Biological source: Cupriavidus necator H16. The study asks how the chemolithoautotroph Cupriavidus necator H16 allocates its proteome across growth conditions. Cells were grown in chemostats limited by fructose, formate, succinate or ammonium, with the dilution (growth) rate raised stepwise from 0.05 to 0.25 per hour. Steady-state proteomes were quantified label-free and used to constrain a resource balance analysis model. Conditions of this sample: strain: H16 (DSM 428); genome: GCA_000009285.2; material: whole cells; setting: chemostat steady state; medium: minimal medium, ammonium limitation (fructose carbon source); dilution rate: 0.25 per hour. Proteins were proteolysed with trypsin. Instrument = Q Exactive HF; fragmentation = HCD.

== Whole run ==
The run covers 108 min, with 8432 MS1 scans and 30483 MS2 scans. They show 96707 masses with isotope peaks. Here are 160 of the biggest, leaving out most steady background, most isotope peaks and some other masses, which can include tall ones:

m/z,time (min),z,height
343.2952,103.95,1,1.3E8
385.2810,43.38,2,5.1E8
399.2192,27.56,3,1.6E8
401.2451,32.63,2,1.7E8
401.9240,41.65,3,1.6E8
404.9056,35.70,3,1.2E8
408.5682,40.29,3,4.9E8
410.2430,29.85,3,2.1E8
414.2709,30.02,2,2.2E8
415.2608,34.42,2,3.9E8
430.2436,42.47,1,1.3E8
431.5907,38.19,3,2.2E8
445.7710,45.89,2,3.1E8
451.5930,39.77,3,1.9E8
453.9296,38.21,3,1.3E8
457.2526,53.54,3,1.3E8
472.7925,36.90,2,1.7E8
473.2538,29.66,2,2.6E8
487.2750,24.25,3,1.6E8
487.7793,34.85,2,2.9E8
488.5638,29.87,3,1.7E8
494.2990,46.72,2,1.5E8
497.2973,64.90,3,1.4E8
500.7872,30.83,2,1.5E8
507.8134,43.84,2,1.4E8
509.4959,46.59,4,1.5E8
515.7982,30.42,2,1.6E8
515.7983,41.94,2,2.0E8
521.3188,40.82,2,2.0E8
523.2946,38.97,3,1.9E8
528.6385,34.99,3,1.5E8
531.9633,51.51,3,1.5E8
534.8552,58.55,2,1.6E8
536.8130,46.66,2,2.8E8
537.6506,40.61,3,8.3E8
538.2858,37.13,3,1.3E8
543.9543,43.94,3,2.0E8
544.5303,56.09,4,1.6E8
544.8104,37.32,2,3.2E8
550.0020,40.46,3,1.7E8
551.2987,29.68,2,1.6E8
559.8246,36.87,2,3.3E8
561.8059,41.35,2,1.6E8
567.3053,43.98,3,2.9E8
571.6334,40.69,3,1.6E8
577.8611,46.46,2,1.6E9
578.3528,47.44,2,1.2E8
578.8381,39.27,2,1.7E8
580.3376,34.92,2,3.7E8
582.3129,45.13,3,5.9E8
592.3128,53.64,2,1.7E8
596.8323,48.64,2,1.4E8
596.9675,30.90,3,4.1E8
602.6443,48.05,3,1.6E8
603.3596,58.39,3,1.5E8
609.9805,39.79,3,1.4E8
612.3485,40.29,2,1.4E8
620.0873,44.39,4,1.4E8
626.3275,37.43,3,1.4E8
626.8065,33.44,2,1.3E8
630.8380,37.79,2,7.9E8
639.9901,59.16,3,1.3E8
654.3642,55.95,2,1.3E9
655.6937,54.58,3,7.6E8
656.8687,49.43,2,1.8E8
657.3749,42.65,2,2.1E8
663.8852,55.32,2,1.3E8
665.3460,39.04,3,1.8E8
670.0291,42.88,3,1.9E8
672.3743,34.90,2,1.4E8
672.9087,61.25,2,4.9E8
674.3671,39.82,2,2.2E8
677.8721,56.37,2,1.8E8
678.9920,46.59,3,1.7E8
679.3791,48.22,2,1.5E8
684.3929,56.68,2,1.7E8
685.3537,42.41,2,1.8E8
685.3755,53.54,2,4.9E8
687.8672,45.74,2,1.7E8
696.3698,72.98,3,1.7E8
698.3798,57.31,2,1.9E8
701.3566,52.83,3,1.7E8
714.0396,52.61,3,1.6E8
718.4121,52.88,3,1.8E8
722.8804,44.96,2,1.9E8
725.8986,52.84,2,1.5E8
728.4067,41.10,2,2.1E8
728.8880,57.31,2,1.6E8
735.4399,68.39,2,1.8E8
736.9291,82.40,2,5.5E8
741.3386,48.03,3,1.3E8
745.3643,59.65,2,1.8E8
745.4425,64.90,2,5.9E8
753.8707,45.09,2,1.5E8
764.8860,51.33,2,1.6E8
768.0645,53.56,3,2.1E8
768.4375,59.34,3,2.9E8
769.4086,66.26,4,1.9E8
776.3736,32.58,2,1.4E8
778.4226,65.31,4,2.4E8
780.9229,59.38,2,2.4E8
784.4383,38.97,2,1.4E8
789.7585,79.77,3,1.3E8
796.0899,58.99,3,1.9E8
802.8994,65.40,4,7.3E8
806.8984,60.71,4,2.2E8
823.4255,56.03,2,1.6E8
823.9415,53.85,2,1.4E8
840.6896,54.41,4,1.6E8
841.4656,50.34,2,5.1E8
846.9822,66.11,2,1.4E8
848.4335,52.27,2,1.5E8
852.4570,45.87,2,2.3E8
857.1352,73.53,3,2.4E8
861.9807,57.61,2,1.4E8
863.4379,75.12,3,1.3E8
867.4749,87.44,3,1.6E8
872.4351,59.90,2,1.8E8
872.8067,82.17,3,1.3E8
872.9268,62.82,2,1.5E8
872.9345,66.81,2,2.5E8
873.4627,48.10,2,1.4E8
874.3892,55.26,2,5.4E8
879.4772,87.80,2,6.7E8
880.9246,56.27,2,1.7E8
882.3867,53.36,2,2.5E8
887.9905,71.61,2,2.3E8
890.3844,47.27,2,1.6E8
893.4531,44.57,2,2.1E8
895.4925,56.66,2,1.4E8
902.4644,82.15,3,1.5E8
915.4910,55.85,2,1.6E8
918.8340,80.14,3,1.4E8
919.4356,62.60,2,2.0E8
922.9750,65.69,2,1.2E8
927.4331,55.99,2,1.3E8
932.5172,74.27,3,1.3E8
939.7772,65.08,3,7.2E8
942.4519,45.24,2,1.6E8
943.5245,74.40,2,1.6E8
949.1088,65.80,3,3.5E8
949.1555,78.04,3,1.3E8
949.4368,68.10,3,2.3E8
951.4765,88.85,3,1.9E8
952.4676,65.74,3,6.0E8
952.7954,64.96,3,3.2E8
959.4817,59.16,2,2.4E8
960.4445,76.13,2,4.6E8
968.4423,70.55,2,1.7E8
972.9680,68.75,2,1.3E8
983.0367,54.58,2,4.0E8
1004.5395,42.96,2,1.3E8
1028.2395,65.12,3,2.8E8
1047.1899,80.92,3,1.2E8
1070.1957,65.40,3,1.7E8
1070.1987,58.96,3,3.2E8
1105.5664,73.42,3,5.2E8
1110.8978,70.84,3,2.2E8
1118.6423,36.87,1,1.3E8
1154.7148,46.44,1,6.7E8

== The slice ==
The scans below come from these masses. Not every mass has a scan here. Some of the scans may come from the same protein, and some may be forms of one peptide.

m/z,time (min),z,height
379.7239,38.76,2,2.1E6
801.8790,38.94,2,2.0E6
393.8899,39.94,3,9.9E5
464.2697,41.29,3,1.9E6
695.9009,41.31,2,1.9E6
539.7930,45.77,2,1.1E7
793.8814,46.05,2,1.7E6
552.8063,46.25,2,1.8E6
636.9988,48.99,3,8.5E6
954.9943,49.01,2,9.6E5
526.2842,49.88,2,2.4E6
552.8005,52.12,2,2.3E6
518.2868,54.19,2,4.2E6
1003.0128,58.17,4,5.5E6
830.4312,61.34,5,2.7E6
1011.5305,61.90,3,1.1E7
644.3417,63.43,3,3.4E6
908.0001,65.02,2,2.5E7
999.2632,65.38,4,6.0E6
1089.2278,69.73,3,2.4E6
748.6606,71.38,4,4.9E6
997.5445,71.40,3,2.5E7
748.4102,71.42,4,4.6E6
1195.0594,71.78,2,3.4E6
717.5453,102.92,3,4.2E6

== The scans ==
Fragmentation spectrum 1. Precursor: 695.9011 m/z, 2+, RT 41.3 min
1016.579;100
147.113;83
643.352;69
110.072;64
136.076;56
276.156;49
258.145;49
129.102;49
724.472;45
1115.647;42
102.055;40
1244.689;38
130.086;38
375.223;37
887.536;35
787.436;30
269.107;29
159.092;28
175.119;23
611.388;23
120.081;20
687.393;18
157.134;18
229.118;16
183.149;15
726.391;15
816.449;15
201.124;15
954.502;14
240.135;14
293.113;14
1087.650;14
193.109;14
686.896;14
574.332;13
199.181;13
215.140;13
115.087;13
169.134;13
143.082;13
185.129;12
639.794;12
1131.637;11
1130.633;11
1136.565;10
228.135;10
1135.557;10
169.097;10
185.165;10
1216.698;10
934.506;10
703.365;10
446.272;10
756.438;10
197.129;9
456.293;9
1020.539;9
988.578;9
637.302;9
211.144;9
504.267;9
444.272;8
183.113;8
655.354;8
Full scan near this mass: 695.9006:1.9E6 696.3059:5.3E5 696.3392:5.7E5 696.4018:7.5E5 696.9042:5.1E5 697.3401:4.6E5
Top hit: RVLLELYEVEK (99%)
Annotation:
ion	m/z
Imm-E	102.055
y1-H2O	129.102
y1-NH3	130.086
Imm-Y	136.076
y1	147.113
int EV-CO	201.124
int EV	229.118
y2-H2O	258.145
y2	276.156
int YE	293.113
y3	375.223
b7^2+	444.272
y4	504.267
b5	611.388
precursor-H2O^2+	686.896
precursor-NH3^2+	687.393
b6	724.472
b7	887.536
a8	988.578
b8	1016.579
a9	1087.650
b9	1115.647
a10	1216.698
b10	1244.689
Probably co-isolated: REVGVNAVEPVGNYAIQIR, charge 3, m/z 695.38; its peaks: y1 175.119, b6 655.354, b7 726.391, y8 934.506, b9 954.502, y10 1130.633

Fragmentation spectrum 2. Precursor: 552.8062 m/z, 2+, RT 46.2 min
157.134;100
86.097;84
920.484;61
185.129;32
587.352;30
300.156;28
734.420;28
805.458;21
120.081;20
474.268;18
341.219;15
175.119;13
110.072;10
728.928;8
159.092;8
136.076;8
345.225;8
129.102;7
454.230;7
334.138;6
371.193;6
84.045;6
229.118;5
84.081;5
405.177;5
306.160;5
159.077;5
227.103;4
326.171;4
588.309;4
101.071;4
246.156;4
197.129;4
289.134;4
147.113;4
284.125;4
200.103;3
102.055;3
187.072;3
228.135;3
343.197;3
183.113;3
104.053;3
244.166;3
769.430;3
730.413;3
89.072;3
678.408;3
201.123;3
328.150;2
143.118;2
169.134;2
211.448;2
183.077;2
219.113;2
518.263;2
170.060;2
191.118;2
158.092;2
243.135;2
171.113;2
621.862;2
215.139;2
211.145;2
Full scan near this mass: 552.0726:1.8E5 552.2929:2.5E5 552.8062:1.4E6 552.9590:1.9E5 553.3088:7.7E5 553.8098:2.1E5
Top hit: AIDAFIEVAR (99%)
Annotation:
ion	m/z
Imm-E-H2O	84.045
Imm-L/I	86.097
Imm-E	102.055
Imm-F	120.081
int VA-CO	143.118
a2	157.134
y1-NH3	158.092
int DA-CO	159.077
int VA	171.113
y1	175.119
b2	185.129
int DA	187.072
int AF-CO	191.118
int ID-CO	201.123
int IE-CO	215.139
int AF	219.113
int ID	229.118
int IE	243.135
y2	246.156
b3	300.156
int DAF	334.138
a4	343.197
y3	345.225
b4	371.193
y4	474.268
b5	518.263
y5	587.352
y6	734.420
y7	805.458
y8	920.484

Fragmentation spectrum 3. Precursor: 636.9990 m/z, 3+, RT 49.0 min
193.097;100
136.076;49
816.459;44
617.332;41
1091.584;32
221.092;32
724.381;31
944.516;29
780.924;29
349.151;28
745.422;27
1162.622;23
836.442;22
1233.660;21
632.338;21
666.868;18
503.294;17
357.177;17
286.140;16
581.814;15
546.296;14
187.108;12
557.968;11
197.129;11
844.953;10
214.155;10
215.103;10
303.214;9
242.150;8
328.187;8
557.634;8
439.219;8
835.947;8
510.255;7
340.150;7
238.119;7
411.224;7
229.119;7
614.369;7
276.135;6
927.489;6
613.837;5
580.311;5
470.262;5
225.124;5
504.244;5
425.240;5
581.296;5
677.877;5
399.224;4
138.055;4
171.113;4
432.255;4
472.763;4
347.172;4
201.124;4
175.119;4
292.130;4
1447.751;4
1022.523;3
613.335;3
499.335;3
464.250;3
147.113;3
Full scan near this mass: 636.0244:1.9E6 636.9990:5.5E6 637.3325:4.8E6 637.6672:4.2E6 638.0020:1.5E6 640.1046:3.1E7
Top hit: GYQLDVAAFQALEAERK (99%)
Annotation:
ion	m/z
Imm-Y	136.076
y1	147.113
int VA	171.113
int DV-CO	187.108
a2	193.097
int LD-CO	201.124
int QL-CO	214.155
int DV	215.103
b2	221.092
int LD	229.119
int QL	242.150
int FQ	276.135
int DVA	286.140
int YQ	292.130
y2	303.214
int LDV	328.187
int AFQ	347.172
b3	349.151
int QLD	357.177
int LDVA	399.224
y3	432.255
y8-NH3^2+	464.250
y8^2+	472.763
y4	503.294
y9^2+	546.296
y10^2+	581.814
y11^2+	617.332
y5	632.338
y12^2+	666.868
y13^2+	724.381
y6	745.422
y14^2+	780.924
y7	816.459
y15-H2O^2+	835.947
y15-NH3^2+	836.442
y15^2+	844.953
y8-NH3	927.489
y8	944.516
y9	1091.584
y10	1162.622
y11	1233.660
y13	1447.751

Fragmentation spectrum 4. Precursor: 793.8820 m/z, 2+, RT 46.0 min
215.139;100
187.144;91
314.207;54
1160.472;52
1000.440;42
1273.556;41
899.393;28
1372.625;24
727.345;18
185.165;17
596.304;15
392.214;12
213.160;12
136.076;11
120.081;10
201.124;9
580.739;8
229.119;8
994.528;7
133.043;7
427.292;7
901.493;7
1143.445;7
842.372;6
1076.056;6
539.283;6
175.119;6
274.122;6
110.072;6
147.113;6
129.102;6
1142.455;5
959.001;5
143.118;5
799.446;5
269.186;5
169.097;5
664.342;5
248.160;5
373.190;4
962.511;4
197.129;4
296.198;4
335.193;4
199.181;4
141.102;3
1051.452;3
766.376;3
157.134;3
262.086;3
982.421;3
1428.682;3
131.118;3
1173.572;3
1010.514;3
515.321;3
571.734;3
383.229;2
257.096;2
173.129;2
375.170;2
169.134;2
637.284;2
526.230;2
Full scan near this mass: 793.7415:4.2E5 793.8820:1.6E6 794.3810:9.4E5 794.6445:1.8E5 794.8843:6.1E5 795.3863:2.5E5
Top hit: TIVLC(cam)TGDMGFGSTK (99%)
Annotation:
ion	m/z
Imm-F	120.081
y1-H2O	129.102
Imm-C(cam)	133.043
y1	147.113
int IV-CO	185.165
a2	187.144
b2-H2O	197.129
int IV	213.160
b2	215.139
y2	248.160
int C(cam)T	262.086
int LC(cam)	274.122
b3-H2O	296.198
b3	314.207
y3	335.193
int VLC(cam)	373.190
int LC(cam)T	375.170
y4	392.214
b4	427.292
y5	539.283
y11-H2O^2+	571.734
y11^2+	580.739
y6	596.304
y12^2+	637.284
y7	727.345
y8	842.372
y9	899.393
y10-H2O	982.421
y10	1000.440
y11-H2O	1142.455
y11-NH3	1143.445
y11	1160.472
y12	1273.556
y13	1372.625

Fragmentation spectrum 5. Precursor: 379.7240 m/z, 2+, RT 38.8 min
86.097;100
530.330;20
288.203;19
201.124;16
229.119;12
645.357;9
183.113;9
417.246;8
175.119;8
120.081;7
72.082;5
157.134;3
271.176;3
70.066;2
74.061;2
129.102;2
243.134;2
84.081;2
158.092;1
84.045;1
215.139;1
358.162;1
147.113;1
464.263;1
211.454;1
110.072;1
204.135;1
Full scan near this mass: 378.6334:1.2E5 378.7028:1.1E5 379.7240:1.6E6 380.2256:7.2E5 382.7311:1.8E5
Top hit: LDNLVGK (90%)
Annotation:
ion	m/z
Imm-V	72.082
Imm-K-NH3	84.081
Imm-L/I	86.097
y1-H2O	129.102
y1	147.113
a2	201.124
y2	204.135
b2	229.119
y5	530.330
y6	645.357

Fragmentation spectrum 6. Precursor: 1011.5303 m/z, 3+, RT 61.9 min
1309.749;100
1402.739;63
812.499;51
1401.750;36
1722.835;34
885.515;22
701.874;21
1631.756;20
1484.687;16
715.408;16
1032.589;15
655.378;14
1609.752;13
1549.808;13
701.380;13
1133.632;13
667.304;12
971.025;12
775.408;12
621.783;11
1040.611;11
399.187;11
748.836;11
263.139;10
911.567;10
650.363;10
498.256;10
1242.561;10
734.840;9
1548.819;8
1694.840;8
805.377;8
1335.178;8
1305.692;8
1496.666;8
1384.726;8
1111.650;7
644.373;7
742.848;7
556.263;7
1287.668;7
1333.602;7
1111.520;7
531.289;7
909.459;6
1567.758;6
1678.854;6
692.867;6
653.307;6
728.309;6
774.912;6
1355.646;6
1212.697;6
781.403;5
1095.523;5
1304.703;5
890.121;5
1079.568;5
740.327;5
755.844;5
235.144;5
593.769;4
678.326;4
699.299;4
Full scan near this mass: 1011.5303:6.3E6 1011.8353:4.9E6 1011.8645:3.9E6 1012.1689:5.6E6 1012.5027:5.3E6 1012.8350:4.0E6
Top hit: VGSEDGERIENFYLIPTAEVPLTNIVR with an M+1 precursor (90%)
Annotation:
ion	m/z
int PTAE	399.187
int PTAEV	498.256
b11^2+	593.769
y12^2+	655.378
b12^2+	667.304
b13-NH3^2+	740.327
b13^2+	748.836
b14^2+	805.377
y7	812.499
y8	911.567
y9	1040.611
y10	1111.650
y11	1212.697
y12	1309.749
b12	1333.602
b13	1496.666
b14	1609.752
a15	1694.840
b15	1722.835

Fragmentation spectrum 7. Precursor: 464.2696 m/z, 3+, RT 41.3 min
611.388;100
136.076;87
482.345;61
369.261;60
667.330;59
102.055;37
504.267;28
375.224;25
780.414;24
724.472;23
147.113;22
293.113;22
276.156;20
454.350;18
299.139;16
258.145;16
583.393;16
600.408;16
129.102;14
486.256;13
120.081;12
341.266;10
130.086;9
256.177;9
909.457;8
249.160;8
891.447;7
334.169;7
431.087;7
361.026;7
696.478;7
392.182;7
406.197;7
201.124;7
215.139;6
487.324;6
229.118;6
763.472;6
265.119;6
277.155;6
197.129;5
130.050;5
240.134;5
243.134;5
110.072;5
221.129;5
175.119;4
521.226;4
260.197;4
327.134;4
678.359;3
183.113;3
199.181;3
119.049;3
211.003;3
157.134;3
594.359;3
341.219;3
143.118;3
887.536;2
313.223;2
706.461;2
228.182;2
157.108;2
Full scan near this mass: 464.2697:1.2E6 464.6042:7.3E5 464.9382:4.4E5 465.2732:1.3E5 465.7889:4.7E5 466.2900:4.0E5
Same neutral mass as scan 1, at another charge and at about the same time. The peaks in common include that scan's b5, b6, b7, y1, y2, y3 and y4.
Top hit: RVLLELYEVEK (99%)
Annotation:
ion	m/z
Imm-E	102.055
b2-NH3^2+	120.081
y1-H2O	129.102
y1-NH3	130.086
Imm-Y	136.076
y1	147.113
int EV-CO	201.124
int LE-CO	215.139
a2	228.182
int EV	229.118
int LE	243.134
int LY-CO	249.160
b2	256.177
y2-H2O	258.145
int YE-CO	265.119
y2	276.156
int LY	277.155
int YE	293.113
y5^2+	334.169
a3	341.266
b3	369.261
y3	375.224
int YEV	392.182
int ELY	406.197
a4	454.350
b4	482.345
y4-H2O	486.256
y4	504.267
int YEVE	521.226
a5	583.393
b5-NH3	594.359
b5	611.388
y5	667.330
a6	696.478
b6-H2O	706.461
b6	724.472
y6	780.414
b7	887.536
y7-H2O	891.447
y7	909.457

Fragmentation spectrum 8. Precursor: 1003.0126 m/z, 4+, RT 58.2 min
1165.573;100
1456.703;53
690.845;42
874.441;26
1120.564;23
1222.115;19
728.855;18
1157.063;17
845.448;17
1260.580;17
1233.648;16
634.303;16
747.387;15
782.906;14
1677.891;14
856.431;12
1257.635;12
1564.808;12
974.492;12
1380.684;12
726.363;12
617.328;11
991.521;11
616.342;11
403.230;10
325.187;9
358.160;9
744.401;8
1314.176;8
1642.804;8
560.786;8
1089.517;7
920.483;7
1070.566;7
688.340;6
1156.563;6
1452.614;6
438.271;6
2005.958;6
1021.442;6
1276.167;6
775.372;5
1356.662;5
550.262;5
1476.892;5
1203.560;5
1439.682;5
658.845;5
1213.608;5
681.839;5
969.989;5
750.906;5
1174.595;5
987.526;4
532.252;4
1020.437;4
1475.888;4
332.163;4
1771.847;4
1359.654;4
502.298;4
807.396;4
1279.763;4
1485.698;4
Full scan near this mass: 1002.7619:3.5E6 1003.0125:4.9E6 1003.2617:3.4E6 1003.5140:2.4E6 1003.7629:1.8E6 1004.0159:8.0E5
Top hit: LDEIQAHLAELM(ox)LAIPNLPHESVPVGNDETQNVEVR with an M+2 precursor (99%)
Annotation:
ion	m/z
int IPN	325.187
int M(ox)LA	332.163
b3	358.160
y3	403.230
int IPNL	438.271
y4	502.298
int PHESV	550.262
b10^2+	560.786
y5	616.342
b11^2+	617.328
b12-H2O^2+	681.839
int PNLPHE	688.340
b12^2+	690.845
y13^2+	728.855
y6	744.401
b13^2+	747.387
b14^2+	782.906
b7	807.396
y7	845.448
b8	920.483
y8	974.492
b9	991.521
y9	1089.517
b10	1120.564
y21-H2O^2+	1156.563
y21-NH3^2+	1157.063
y21^2+	1165.573
b21-NH3^2+	1174.595
y10	1203.560
y22-NH3^2+	1213.608
y22^2+	1222.115
b11	1233.648
y23^2+	1257.635
y11	1260.580
b23^2+	1276.167
y24^2+	1314.176
y12	1359.654
b12	1380.684
y13-NH3	1439.682
y13	1456.703
b14	1564.808
y15	1642.804
b15	1677.891
y16	1771.847
y18	2005.958

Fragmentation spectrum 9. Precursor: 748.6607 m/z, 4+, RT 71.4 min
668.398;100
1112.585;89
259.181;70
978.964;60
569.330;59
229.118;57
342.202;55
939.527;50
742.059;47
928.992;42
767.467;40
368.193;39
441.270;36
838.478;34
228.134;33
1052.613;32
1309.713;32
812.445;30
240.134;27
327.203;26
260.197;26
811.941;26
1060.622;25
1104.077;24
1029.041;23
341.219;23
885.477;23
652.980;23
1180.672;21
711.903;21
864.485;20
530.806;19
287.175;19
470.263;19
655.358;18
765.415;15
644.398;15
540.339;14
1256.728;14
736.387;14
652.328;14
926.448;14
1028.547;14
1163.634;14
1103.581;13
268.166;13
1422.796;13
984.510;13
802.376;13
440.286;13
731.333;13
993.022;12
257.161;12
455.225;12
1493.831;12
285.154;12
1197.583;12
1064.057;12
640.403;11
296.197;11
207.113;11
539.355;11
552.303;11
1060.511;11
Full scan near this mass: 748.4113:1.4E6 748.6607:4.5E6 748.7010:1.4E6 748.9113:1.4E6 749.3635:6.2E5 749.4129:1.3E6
Top hit: VELVQVVPAAQSFEALEQLTGHAEAILK with an M+1 precursor (99%)
Annotation:
ion	m/z
int VQ	228.134
b2	229.118
int PAA	240.134
y2	260.197
int VPA	268.166
int VVP	296.197
int VQV	327.203
int LVQ	341.219
b3	342.202
int PAAQ	368.193
int LVQV	440.286
b4	441.270
int PAAQS	455.225
y9^2+	470.263
b5-NH3	552.303
b5	569.330
a6	640.403
y6	644.398
y12^2+	655.358
b6	668.398
y13^2+	711.903
y21^3+	742.059
b7	767.467
y15^2+	811.941
y15^2+ isotope	812.445
y8	838.478
y16^2+	885.477
y17^2+	928.992
y9	939.527
y18-NH3^2+	984.510
y18^2+	993.022
y19^2+	1028.547
y19^2+ isotope	1029.041
y10	1052.613
y20^2+	1064.057
y21-H2O^2+	1103.581
y21-NH3^2+	1104.077
y21^2+	1112.585
y11-NH3	1163.634
y11	1180.672
y12	1309.713
y13	1422.796
y14	1493.831

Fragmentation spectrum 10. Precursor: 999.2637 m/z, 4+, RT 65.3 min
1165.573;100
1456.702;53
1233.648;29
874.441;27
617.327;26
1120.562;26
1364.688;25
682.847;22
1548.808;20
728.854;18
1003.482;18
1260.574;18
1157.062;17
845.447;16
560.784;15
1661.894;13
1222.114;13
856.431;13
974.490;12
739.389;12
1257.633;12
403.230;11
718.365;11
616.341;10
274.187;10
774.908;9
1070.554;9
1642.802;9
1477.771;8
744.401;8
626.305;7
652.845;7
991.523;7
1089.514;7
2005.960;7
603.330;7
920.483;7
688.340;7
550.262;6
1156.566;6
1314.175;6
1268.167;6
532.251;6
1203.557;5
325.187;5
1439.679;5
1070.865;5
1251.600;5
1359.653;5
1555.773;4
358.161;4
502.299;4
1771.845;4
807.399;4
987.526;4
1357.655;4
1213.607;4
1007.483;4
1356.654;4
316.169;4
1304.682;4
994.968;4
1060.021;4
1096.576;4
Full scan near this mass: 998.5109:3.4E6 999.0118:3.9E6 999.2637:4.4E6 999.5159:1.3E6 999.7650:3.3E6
Top hit: LDEIQAHLAELMLAIPNLPHESVPVGNDETQNVEVR with an M+3 precursor (99%)
Annotation:
ion	m/z
y2	274.187
int MLA	316.169
int IPN	325.187
b3	358.161
y3	403.230
y4	502.299
int PHESV	550.262
b10^2+	560.784
y5	616.341
b11^2+	617.327
b12^2+	682.847
int PNLPHE	688.340
y13^2+	728.854
b13^2+	739.389
y6	744.401
b14^2+	774.908
b7	807.399
y7	845.447
b8	920.483
y8	974.490
b9	991.523
y18-NH3^2+	994.968
y18^2+	1003.482
y19^2+	1060.021
y9	1089.514
b10	1120.562
y21-H2O^2+	1156.566
y21-NH3^2+	1157.062
y21^2+	1165.573
y10	1203.557
y22-NH3^2+	1213.607
y22^2+	1222.114
b11	1233.648
y23^2+	1257.633
y11	1260.574
b23^2+	1268.167
y24^2+	1314.175
y12	1359.653
b12	1364.688
y13-NH3	1439.679
y13	1456.702
b13	1477.771
b14	1548.808
y14	1555.773
y15	1642.802
b15	1661.894
y16	1771.845
y18	2005.960

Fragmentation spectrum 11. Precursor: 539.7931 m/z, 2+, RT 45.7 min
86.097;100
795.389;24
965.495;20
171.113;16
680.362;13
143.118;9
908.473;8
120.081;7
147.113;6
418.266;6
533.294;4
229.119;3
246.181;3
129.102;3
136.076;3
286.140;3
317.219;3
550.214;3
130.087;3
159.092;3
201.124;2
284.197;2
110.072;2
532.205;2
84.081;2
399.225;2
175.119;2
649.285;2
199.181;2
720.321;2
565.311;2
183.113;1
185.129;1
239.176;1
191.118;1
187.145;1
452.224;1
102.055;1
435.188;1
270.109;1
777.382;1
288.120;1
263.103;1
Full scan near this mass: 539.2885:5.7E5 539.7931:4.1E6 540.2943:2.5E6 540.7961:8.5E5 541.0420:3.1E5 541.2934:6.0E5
Top hit: LGLDFDTAVK (99%)
Annotation:
ion	m/z
Imm-K-NH3	84.081
Imm-L/I	86.097
Imm-F	120.081
y1-H2O	129.102
y1-NH3	130.087
a2	143.118
y1	147.113
b2	171.113
int LD-CO	201.124
int LD	229.119
y2	246.181
int DF	263.103
int DTA-H2O	270.109
b3	284.197
int GLD	286.140
int DTA	288.120
y3	317.219
b4	399.225
y4	418.266
int FDTA	435.188
y5	533.294
y6	680.362
y7-H2O	777.382
y7	795.389
y8	908.473
y9	965.495

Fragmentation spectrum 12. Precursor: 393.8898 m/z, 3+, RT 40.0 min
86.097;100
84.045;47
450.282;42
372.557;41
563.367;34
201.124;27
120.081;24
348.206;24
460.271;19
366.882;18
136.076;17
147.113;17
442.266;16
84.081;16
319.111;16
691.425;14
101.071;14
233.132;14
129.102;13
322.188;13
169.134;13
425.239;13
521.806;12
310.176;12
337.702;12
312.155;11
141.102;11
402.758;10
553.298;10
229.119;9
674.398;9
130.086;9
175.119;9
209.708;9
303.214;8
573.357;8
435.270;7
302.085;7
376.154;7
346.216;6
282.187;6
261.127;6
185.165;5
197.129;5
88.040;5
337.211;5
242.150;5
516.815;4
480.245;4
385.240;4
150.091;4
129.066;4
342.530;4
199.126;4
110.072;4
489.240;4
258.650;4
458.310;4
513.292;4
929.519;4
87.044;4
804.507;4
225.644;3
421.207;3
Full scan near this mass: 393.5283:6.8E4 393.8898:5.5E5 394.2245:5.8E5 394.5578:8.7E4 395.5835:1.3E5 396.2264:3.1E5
Top hit: M(ox)LDIQLFRK (99%)
Annotation:
ion	m/z
Imm-Q-NH3	84.045
Imm-K-NH3	84.081
Imm-L/I	86.097
Imm-D	88.040
Imm-Q	101.071
Imm-F	120.081
y1-H2O	129.102
y1-NH3	130.086
y1	147.113
b2-CH4SO	197.129
int LD-CO	201.124
y3^2+	225.644
int LD	229.119
a2	233.132
int IQ	242.150
b2	261.127
y4^2+	282.187
y2	303.214
b3-CH4SO	312.155
y5-NH3^2+	337.702
y5^2+	346.216
precursor-CH4SO^3+	372.557
b3	376.154
y6^2+	402.758
b4-CH4SO	425.239
y3	450.282
y7^2+	460.271
b4	489.240
y8^2+	516.815
b5-CH4SO	553.298
y4	563.367
y5-NH3	674.398
y5	691.425
y6	804.507

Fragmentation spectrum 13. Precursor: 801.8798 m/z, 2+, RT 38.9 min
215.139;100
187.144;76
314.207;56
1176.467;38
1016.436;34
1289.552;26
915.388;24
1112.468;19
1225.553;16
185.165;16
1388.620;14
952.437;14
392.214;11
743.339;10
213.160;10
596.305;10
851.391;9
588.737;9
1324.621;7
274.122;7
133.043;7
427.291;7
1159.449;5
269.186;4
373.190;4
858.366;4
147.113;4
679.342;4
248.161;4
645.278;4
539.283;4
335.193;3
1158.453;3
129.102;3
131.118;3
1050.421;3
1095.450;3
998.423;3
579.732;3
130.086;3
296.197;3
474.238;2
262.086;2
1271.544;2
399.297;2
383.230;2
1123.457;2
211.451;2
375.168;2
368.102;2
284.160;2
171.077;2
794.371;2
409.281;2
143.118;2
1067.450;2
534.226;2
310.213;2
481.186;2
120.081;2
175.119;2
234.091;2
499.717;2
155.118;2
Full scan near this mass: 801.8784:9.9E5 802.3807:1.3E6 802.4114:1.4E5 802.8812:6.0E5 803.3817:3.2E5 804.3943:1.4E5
Against scan 4, this peptide measures about 16.00 Da heavier. Shared peaks include scan 4's b3, b4, y1, y2, y3, y4, y5 and y6. Shifted by that mass: scan 4's y7 to 743.339, y8 to 858.366, y9 to 915.388, y10 to 1016.436, y11 to 1176.467.
Top hit: TIVLC(cam)TGDM(ox)GFGSTK (99%)
Annotation:
ion	m/z
Imm-F	120.081
y1-H2O	129.102
y1-NH3	130.086
Imm-C(cam)	133.043
y1	147.113
int IV-CO	185.165
a2	187.144
int IV	213.160
b2	215.139
int C(cam)T-CO	234.091
y2	248.161
int C(cam)T	262.086
int LC(cam)	274.122
b3-H2O	296.197
b3	314.207
y3	335.193
int VLC(cam)	373.190
int LC(cam)T	375.168
y4	392.214
a4	399.297
b4-H2O	409.281
b4	427.291
int VLC(cam)T	474.238
y10-H2O^2+	499.717
y5	539.283
y11-H2O^2+	579.732
y11^2+	588.737
y6	596.305
y12^2+	645.278
y7-CH4SO	679.342
y7	743.339
y8-CH4SO	794.371
y9-CH4SO	851.391
y8	858.366
y9	915.388
y10-CH4SO	952.437
y10-H2O	998.423
y10	1016.436
y11-CH4SO	1112.468
y11-H2O	1158.453
y11-NH3	1159.449
y11	1176.467
y12-CH4SO	1225.553
y12-H2O	1271.544
y12	1289.552
y13-CH4SO	1324.621
y13	1388.620

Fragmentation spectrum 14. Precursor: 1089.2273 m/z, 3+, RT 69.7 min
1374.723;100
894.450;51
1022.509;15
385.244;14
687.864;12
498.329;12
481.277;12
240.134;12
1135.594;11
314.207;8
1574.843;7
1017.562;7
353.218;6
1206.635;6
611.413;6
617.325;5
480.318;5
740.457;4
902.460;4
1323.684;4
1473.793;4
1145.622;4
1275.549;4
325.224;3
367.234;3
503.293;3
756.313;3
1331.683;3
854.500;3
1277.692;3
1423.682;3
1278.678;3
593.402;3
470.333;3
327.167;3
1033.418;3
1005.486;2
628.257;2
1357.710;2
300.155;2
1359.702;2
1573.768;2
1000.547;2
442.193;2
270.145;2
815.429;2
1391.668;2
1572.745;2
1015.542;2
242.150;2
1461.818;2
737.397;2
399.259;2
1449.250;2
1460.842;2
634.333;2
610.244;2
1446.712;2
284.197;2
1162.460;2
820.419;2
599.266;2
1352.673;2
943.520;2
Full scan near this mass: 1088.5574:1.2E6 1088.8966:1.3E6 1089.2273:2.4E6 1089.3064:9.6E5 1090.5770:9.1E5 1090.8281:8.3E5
Top hit: TLVAILENYQN(deam)ADGSVTVPAALQPYMGGITR with an M+2 precursor (85%); none of these (15%)
Annotation:
ion	m/z
int PAA	240.134
int LQ	242.150
int LVA	284.197
b3	314.207
int PAAL	353.218
b4-H2O	367.234
b4	385.244
a5	470.333
b5-H2O	480.318
int PAALQ	481.277
b5	498.329
y5	503.293
b6-H2O	593.402
b6	611.413
y6	634.333
y13^2+	687.864
y14^2+	737.397
b7	740.457
b8	854.500
y8	894.450
y9-NH3	1005.486
b9	1017.562
y9	1022.509
y10	1135.594
b10	1145.622
y11	1206.635
b12	1331.683
y13	1374.723
b13	1446.712
y14	1473.793
b15-H2O	1572.745
y15	1574.843

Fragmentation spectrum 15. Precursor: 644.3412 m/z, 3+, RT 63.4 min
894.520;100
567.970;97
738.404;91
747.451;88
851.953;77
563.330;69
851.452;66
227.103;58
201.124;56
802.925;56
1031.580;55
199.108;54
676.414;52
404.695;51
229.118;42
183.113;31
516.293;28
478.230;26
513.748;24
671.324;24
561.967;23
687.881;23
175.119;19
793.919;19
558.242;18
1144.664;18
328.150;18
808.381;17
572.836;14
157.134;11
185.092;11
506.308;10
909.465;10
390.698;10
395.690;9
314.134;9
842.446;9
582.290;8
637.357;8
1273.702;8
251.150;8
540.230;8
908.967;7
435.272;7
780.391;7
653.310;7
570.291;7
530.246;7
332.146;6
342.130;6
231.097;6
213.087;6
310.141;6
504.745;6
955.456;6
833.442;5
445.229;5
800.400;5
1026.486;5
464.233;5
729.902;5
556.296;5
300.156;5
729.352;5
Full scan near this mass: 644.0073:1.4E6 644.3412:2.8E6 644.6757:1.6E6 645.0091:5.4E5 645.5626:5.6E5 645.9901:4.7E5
Top hit: LDPETTELHFALGALFR with an M+1 precursor (99%)
Annotation:
ion	m/z
y1	175.119
int DP-CO	185.092
int PE-CO	199.108
a2	201.124
int DP	213.087
int PE	227.103
b2	229.118
int ET	231.097
int LH	251.150
int PET-H2O	310.141
int ETT-H2O	314.134
int PET	328.150
int ETT	332.146
int DPE	342.130
y3	435.272
int TTEL	445.229
y4	506.308
y9^2+	516.293
int PETTE	558.242
y5	563.330
y15^3+	567.970
y10^2+	572.836
y11^2+	637.357
int PETTEL	671.324
y6	676.414
y12^2+	687.881
y13^2+	738.404
y7	747.451
y14-H2O^2+	793.919
y14^2+	802.925
y15-H2O^2+	842.446
y15^2+	851.452
y15^2+ isotope	851.953
y8	894.520
y16^2+	908.967
y16^2+ isotope	909.465
y9	1031.580
y10	1144.664
y11	1273.702

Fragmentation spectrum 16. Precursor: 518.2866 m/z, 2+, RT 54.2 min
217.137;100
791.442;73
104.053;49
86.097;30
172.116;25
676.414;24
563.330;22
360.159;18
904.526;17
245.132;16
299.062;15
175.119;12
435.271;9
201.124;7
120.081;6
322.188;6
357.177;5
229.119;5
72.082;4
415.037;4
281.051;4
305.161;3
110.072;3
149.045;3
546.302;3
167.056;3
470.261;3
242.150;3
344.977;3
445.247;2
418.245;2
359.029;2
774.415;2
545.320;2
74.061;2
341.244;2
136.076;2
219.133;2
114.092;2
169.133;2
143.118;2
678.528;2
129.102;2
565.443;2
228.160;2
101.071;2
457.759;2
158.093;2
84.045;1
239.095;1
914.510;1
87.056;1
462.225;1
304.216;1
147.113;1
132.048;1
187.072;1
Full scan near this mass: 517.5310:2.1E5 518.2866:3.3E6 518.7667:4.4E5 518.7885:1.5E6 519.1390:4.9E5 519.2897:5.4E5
Top hit: MLDIQLFR (99%)
Annotation:
ion	m/z
Imm-Q-NH3	84.045
Imm-L/I	86.097
Imm-Q	101.071
Imm-M	104.053
Imm-F	120.081
y1-NH3	158.093
y1	175.119
int LD-CO	201.124
a2	217.137
int LD	229.119
int IQ	242.150
b2	245.132
y2-NH3	305.161
y2	322.188
int DIQ	357.177
b3	360.159
y3-NH3	418.245
y3	435.271
int LDIQ	470.261
y4-H2O	545.320
y4-NH3	546.302
y4	563.330
y5	676.414
y6-NH3	774.415
y6	791.442
y7	904.526

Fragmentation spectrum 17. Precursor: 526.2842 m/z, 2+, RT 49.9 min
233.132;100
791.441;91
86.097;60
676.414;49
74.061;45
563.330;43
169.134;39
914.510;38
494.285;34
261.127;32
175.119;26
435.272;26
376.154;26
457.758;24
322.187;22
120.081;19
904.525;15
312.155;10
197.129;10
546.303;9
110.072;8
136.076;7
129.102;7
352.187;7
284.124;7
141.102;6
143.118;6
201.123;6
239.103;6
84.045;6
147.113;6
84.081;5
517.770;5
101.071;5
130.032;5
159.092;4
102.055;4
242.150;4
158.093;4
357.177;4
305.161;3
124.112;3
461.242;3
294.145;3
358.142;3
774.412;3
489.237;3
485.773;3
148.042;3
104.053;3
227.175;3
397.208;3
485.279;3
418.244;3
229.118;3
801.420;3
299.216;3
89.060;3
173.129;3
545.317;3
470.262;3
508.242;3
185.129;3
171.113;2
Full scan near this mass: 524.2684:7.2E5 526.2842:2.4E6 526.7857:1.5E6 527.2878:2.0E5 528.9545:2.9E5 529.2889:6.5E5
Relative to scan 16, this peptide measures about 16.00 Da heavier. Shared peaks include that scan's y1, y2, y3, y4, y5, y6 and y7. Shifted by that mass: that scan's b2 to 261.127, b3 to 376.154.
Top hit: M(ox)LDIQLFR (99%)
Annotation:
ion	m/z
Imm-Q-NH3	84.045
Imm-L/I	86.097
Imm-Q	101.071
Imm-M	104.053
Imm-F	120.081
y1-NH3	158.093
y1	175.119
b2-CH4SO	197.129
int LD-CO	201.123
int LD	229.118
a2	233.132
int IQ	242.150
b2	261.127
y2-NH3	305.161
b3-CH4SO	312.155
y2	322.187
int DIQ	357.177
b3-H2O	358.142
b3	376.154
y3-NH3	418.244
y3	435.272
a4	461.242
int LDIQ	470.262
b4	489.237
precursor-CH4SO^2+	494.285
precursor-NH3^2+	517.770
y4-H2O	545.317
y4-NH3	546.303
y4	563.330
y5	676.414
y6-NH3	774.412
y6	791.441
y7	904.525

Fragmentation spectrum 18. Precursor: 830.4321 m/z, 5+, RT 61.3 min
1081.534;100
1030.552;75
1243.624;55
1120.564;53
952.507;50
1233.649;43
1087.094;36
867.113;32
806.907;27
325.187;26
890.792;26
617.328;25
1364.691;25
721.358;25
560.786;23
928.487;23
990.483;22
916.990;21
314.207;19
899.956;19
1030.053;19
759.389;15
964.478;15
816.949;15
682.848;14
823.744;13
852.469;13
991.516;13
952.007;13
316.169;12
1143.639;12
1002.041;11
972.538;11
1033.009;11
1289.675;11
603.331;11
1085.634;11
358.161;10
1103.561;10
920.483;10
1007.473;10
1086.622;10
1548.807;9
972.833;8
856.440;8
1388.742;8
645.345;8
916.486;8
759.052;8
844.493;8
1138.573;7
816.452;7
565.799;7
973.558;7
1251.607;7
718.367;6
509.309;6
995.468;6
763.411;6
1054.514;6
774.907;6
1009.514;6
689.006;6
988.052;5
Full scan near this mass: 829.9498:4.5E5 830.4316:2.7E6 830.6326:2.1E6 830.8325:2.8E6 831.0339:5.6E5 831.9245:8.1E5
Top hit: LDEIQAHLAELMLAIPNLPHESVPVGNDETQNVEVRR with an M+1 precursor (90%)
Annotation:
ion	m/z
int MLA	316.169
int IPN	325.187
b3	358.161
b10^2+	560.786
y9^2+	565.799
b11^2+	617.328
b12^2+	682.848
y18^3+	689.006
y19^3+	721.358
y20^3+	759.052
y20^3+ isotope	759.389
b14^2+	774.907
y14^2+	806.907
y15^2+	856.440
y23^3+	867.113
y24^3+	890.792
y16^2+	899.956
b8	920.483
y25^3+	928.487
y17^2+	964.478
b9	991.516
y18^2+	1033.009
y19^2+	1081.534
b10	1120.564
b11	1233.649
y22^2+	1243.624
b12	1364.691
b14	1548.807

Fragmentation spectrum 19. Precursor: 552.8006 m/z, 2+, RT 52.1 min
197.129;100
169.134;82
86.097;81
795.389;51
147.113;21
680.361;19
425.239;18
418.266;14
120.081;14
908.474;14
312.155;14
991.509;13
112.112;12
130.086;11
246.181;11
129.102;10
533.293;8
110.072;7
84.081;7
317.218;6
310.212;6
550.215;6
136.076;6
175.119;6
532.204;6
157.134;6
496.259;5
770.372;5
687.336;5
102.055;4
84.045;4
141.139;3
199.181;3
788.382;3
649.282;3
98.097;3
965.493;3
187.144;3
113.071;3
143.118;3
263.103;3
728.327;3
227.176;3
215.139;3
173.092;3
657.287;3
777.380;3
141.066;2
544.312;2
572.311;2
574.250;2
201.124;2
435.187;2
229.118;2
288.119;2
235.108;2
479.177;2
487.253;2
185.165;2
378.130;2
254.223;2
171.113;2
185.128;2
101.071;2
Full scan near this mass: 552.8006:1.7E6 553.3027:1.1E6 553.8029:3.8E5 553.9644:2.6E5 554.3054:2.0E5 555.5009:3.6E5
Relative to scan 11, the neutral mass is about 26.02 Da heavier. The peaks in common include scan 11's y2, y3, y4, y5, y6, y7, y8 and y9. Moved by the same mass: scan 11's b2 to 197.129, b3 to 310.212, b4 to 425.239.
Top hit: (+26)-LGLDFDTAVK (65%); none of these (35%)
Annotation:
ion	m/z
Imm-K-NH3	84.081
Imm-L/I	86.097
a1	112.112
Imm-F	120.081
y1-H2O	129.102
y1-NH3	130.086
int GL-CO	143.118
y1	147.113
a2	169.134
int GL	171.113
int TA	173.092
b2	197.129
int LD-CO	201.124
int LD	229.118
int DF-CO	235.108
y2	246.181
int DF	263.103
int DTA	288.119
b3	310.212
y3	317.218
int DFD	378.130
y4	418.266
b4	425.239
int FDTA	435.187
int DFDT	479.177
y5	533.293
a5	544.312
b5	572.311
y6	680.361
b6	687.336
b7-H2O	770.372
y7-H2O	777.380
b7	788.382
y7	795.389
y8	908.474
y9	965.493

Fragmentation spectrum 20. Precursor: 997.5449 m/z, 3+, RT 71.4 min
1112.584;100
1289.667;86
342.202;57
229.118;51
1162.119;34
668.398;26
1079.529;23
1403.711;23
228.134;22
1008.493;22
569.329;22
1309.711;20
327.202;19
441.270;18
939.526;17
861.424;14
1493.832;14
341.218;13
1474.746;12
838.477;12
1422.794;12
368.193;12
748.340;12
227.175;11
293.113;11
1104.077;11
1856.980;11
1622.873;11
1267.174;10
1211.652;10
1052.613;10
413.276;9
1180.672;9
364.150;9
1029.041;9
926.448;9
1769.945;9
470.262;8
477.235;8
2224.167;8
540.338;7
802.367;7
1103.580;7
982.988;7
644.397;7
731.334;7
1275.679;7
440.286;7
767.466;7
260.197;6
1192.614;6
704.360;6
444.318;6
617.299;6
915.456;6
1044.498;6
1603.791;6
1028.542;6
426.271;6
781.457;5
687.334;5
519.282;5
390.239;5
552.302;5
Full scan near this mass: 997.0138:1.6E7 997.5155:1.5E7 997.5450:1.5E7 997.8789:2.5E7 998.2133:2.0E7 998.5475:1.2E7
Top hit: VELVQVVPAAQSFEALEQLTGHAEAILK (99%)
Annotation:
ion	m/z
int VQ	228.134
b2	229.118
y2	260.197
int VQV	327.202
int LVQ	341.218
b3	342.202
int SFE	364.150
int PAAQ	368.193
a4	413.276
int VQVV	426.271
int LVQV	440.286
b4	441.270
y4	444.318
y9^2+	470.262
b5-NH3	552.302
b5	569.329
y6	644.397
b6	668.398
b7	767.466
y7	781.457
y8	838.477
y9	939.526
y19^2+	1028.542
y19^2+ isotope	1029.041
y10	1052.613
y21-H2O^2+	1103.580
y21-NH3^2+	1104.077
y21^2+	1112.584
y22^2+	1162.119
y11	1180.672
y23^2+	1211.652
y24-NH3^2+	1267.174
y24^2+	1275.679
y12	1309.711
y13	1422.794
y14	1493.832
y15	1622.873
y16	1769.945
y17	1856.980
y21	2224.167
Probably co-isolated: LLYEANPIAFLMEQAGGR, charge 2, m/z 997.01; its peaks: b2 227.175, b3 390.239, b4 519.282, y6 617.299, b6 704.360, y7 748.340, y8 861.424, y9 1008.493, y10 1079.529, y11 1192.614, y12 1289.667, y13 1403.711, y14 1474.746, y15 1603.791

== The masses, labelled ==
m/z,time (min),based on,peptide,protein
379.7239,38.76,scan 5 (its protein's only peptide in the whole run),LDNLVGK,Phytanoyl-CoA dioxygenase (A0A1U9UPX6) (rests on one peptide)
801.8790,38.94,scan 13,TIVLC(cam)TGDM(ox)GFGSTK,serS
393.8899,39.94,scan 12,M(ox)LDIQLFRK,serS
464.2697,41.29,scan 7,RVLLELYEVEK,lapB
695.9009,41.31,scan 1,RVLLELYEVEK,lapB
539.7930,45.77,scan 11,LGLDFDTAVK,serS
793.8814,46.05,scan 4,TIVLC(cam)TGDMGFGSTK,serS
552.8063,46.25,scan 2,AIDAFIEVAR,lapB
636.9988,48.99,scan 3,GYQLDVAAFQALEAERK,serS
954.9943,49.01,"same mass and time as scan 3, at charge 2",GYQLDVAAFQALEAERK,serS
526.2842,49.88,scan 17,M(ox)LDIQLFR,serS
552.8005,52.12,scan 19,(+26)-LGLDFDTAVK (uncertain),"serS, if the peptide is right"
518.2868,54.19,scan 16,MLDIQLFR,serS
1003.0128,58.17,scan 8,LDEIQAHLAELM(ox)LAIPNLPHESVPVGNDETQNVEVR with an M+2 precursor,serS
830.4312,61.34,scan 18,LDEIQAHLAELMLAIPNLPHESVPVGNDETQNVEVRR with an M+1 precursor,serS
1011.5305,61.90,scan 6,VGSEDGERIENFYLIPTAEVPLTNIVR with an M+1 precursor,serS
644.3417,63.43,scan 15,LDPETTELHFALGALFR with an M+1 precursor,lapB
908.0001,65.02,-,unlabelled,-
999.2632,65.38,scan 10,LDEIQAHLAELMLAIPNLPHESVPVGNDETQNVEVR with an M+3 precursor,serS
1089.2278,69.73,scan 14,TLVAILENYQN(deam)ADGSVTVPAALQPYMGGITR with an M+2 precursor,serS
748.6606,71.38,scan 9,VELVQVVPAAQSFEALEQLTGHAEAILK with an M+1 precursor,serS
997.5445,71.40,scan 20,VELVQVVPAAQSFEALEQLTGHAEAILK,serS
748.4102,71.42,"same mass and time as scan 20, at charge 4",VELVQVVPAAQSFEALEQLTGHAEAILK,serS
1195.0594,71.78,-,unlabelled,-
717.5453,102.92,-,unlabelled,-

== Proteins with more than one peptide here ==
- Scans 1, 2, 7 and 15: 3 peptides of Lipopolysaccharide assembly protein B (lapB, Q0KDH3). These scans cover residues 55-81 and 145-155 of its 412 residues.
- Scans 3, 4, 6, 8, 9, 10, 11, 12, 13, 14, 16, 17, 18 and 20: 10 peptides of Serine--tRNA ligase (serS, Q0KDK9). These scans cover residues 1-9, 22-38, 89-125, 146-155, 223-249, 292-319, 327-341 and 399-429 of its 434 residues. Scan 19 may belong here too.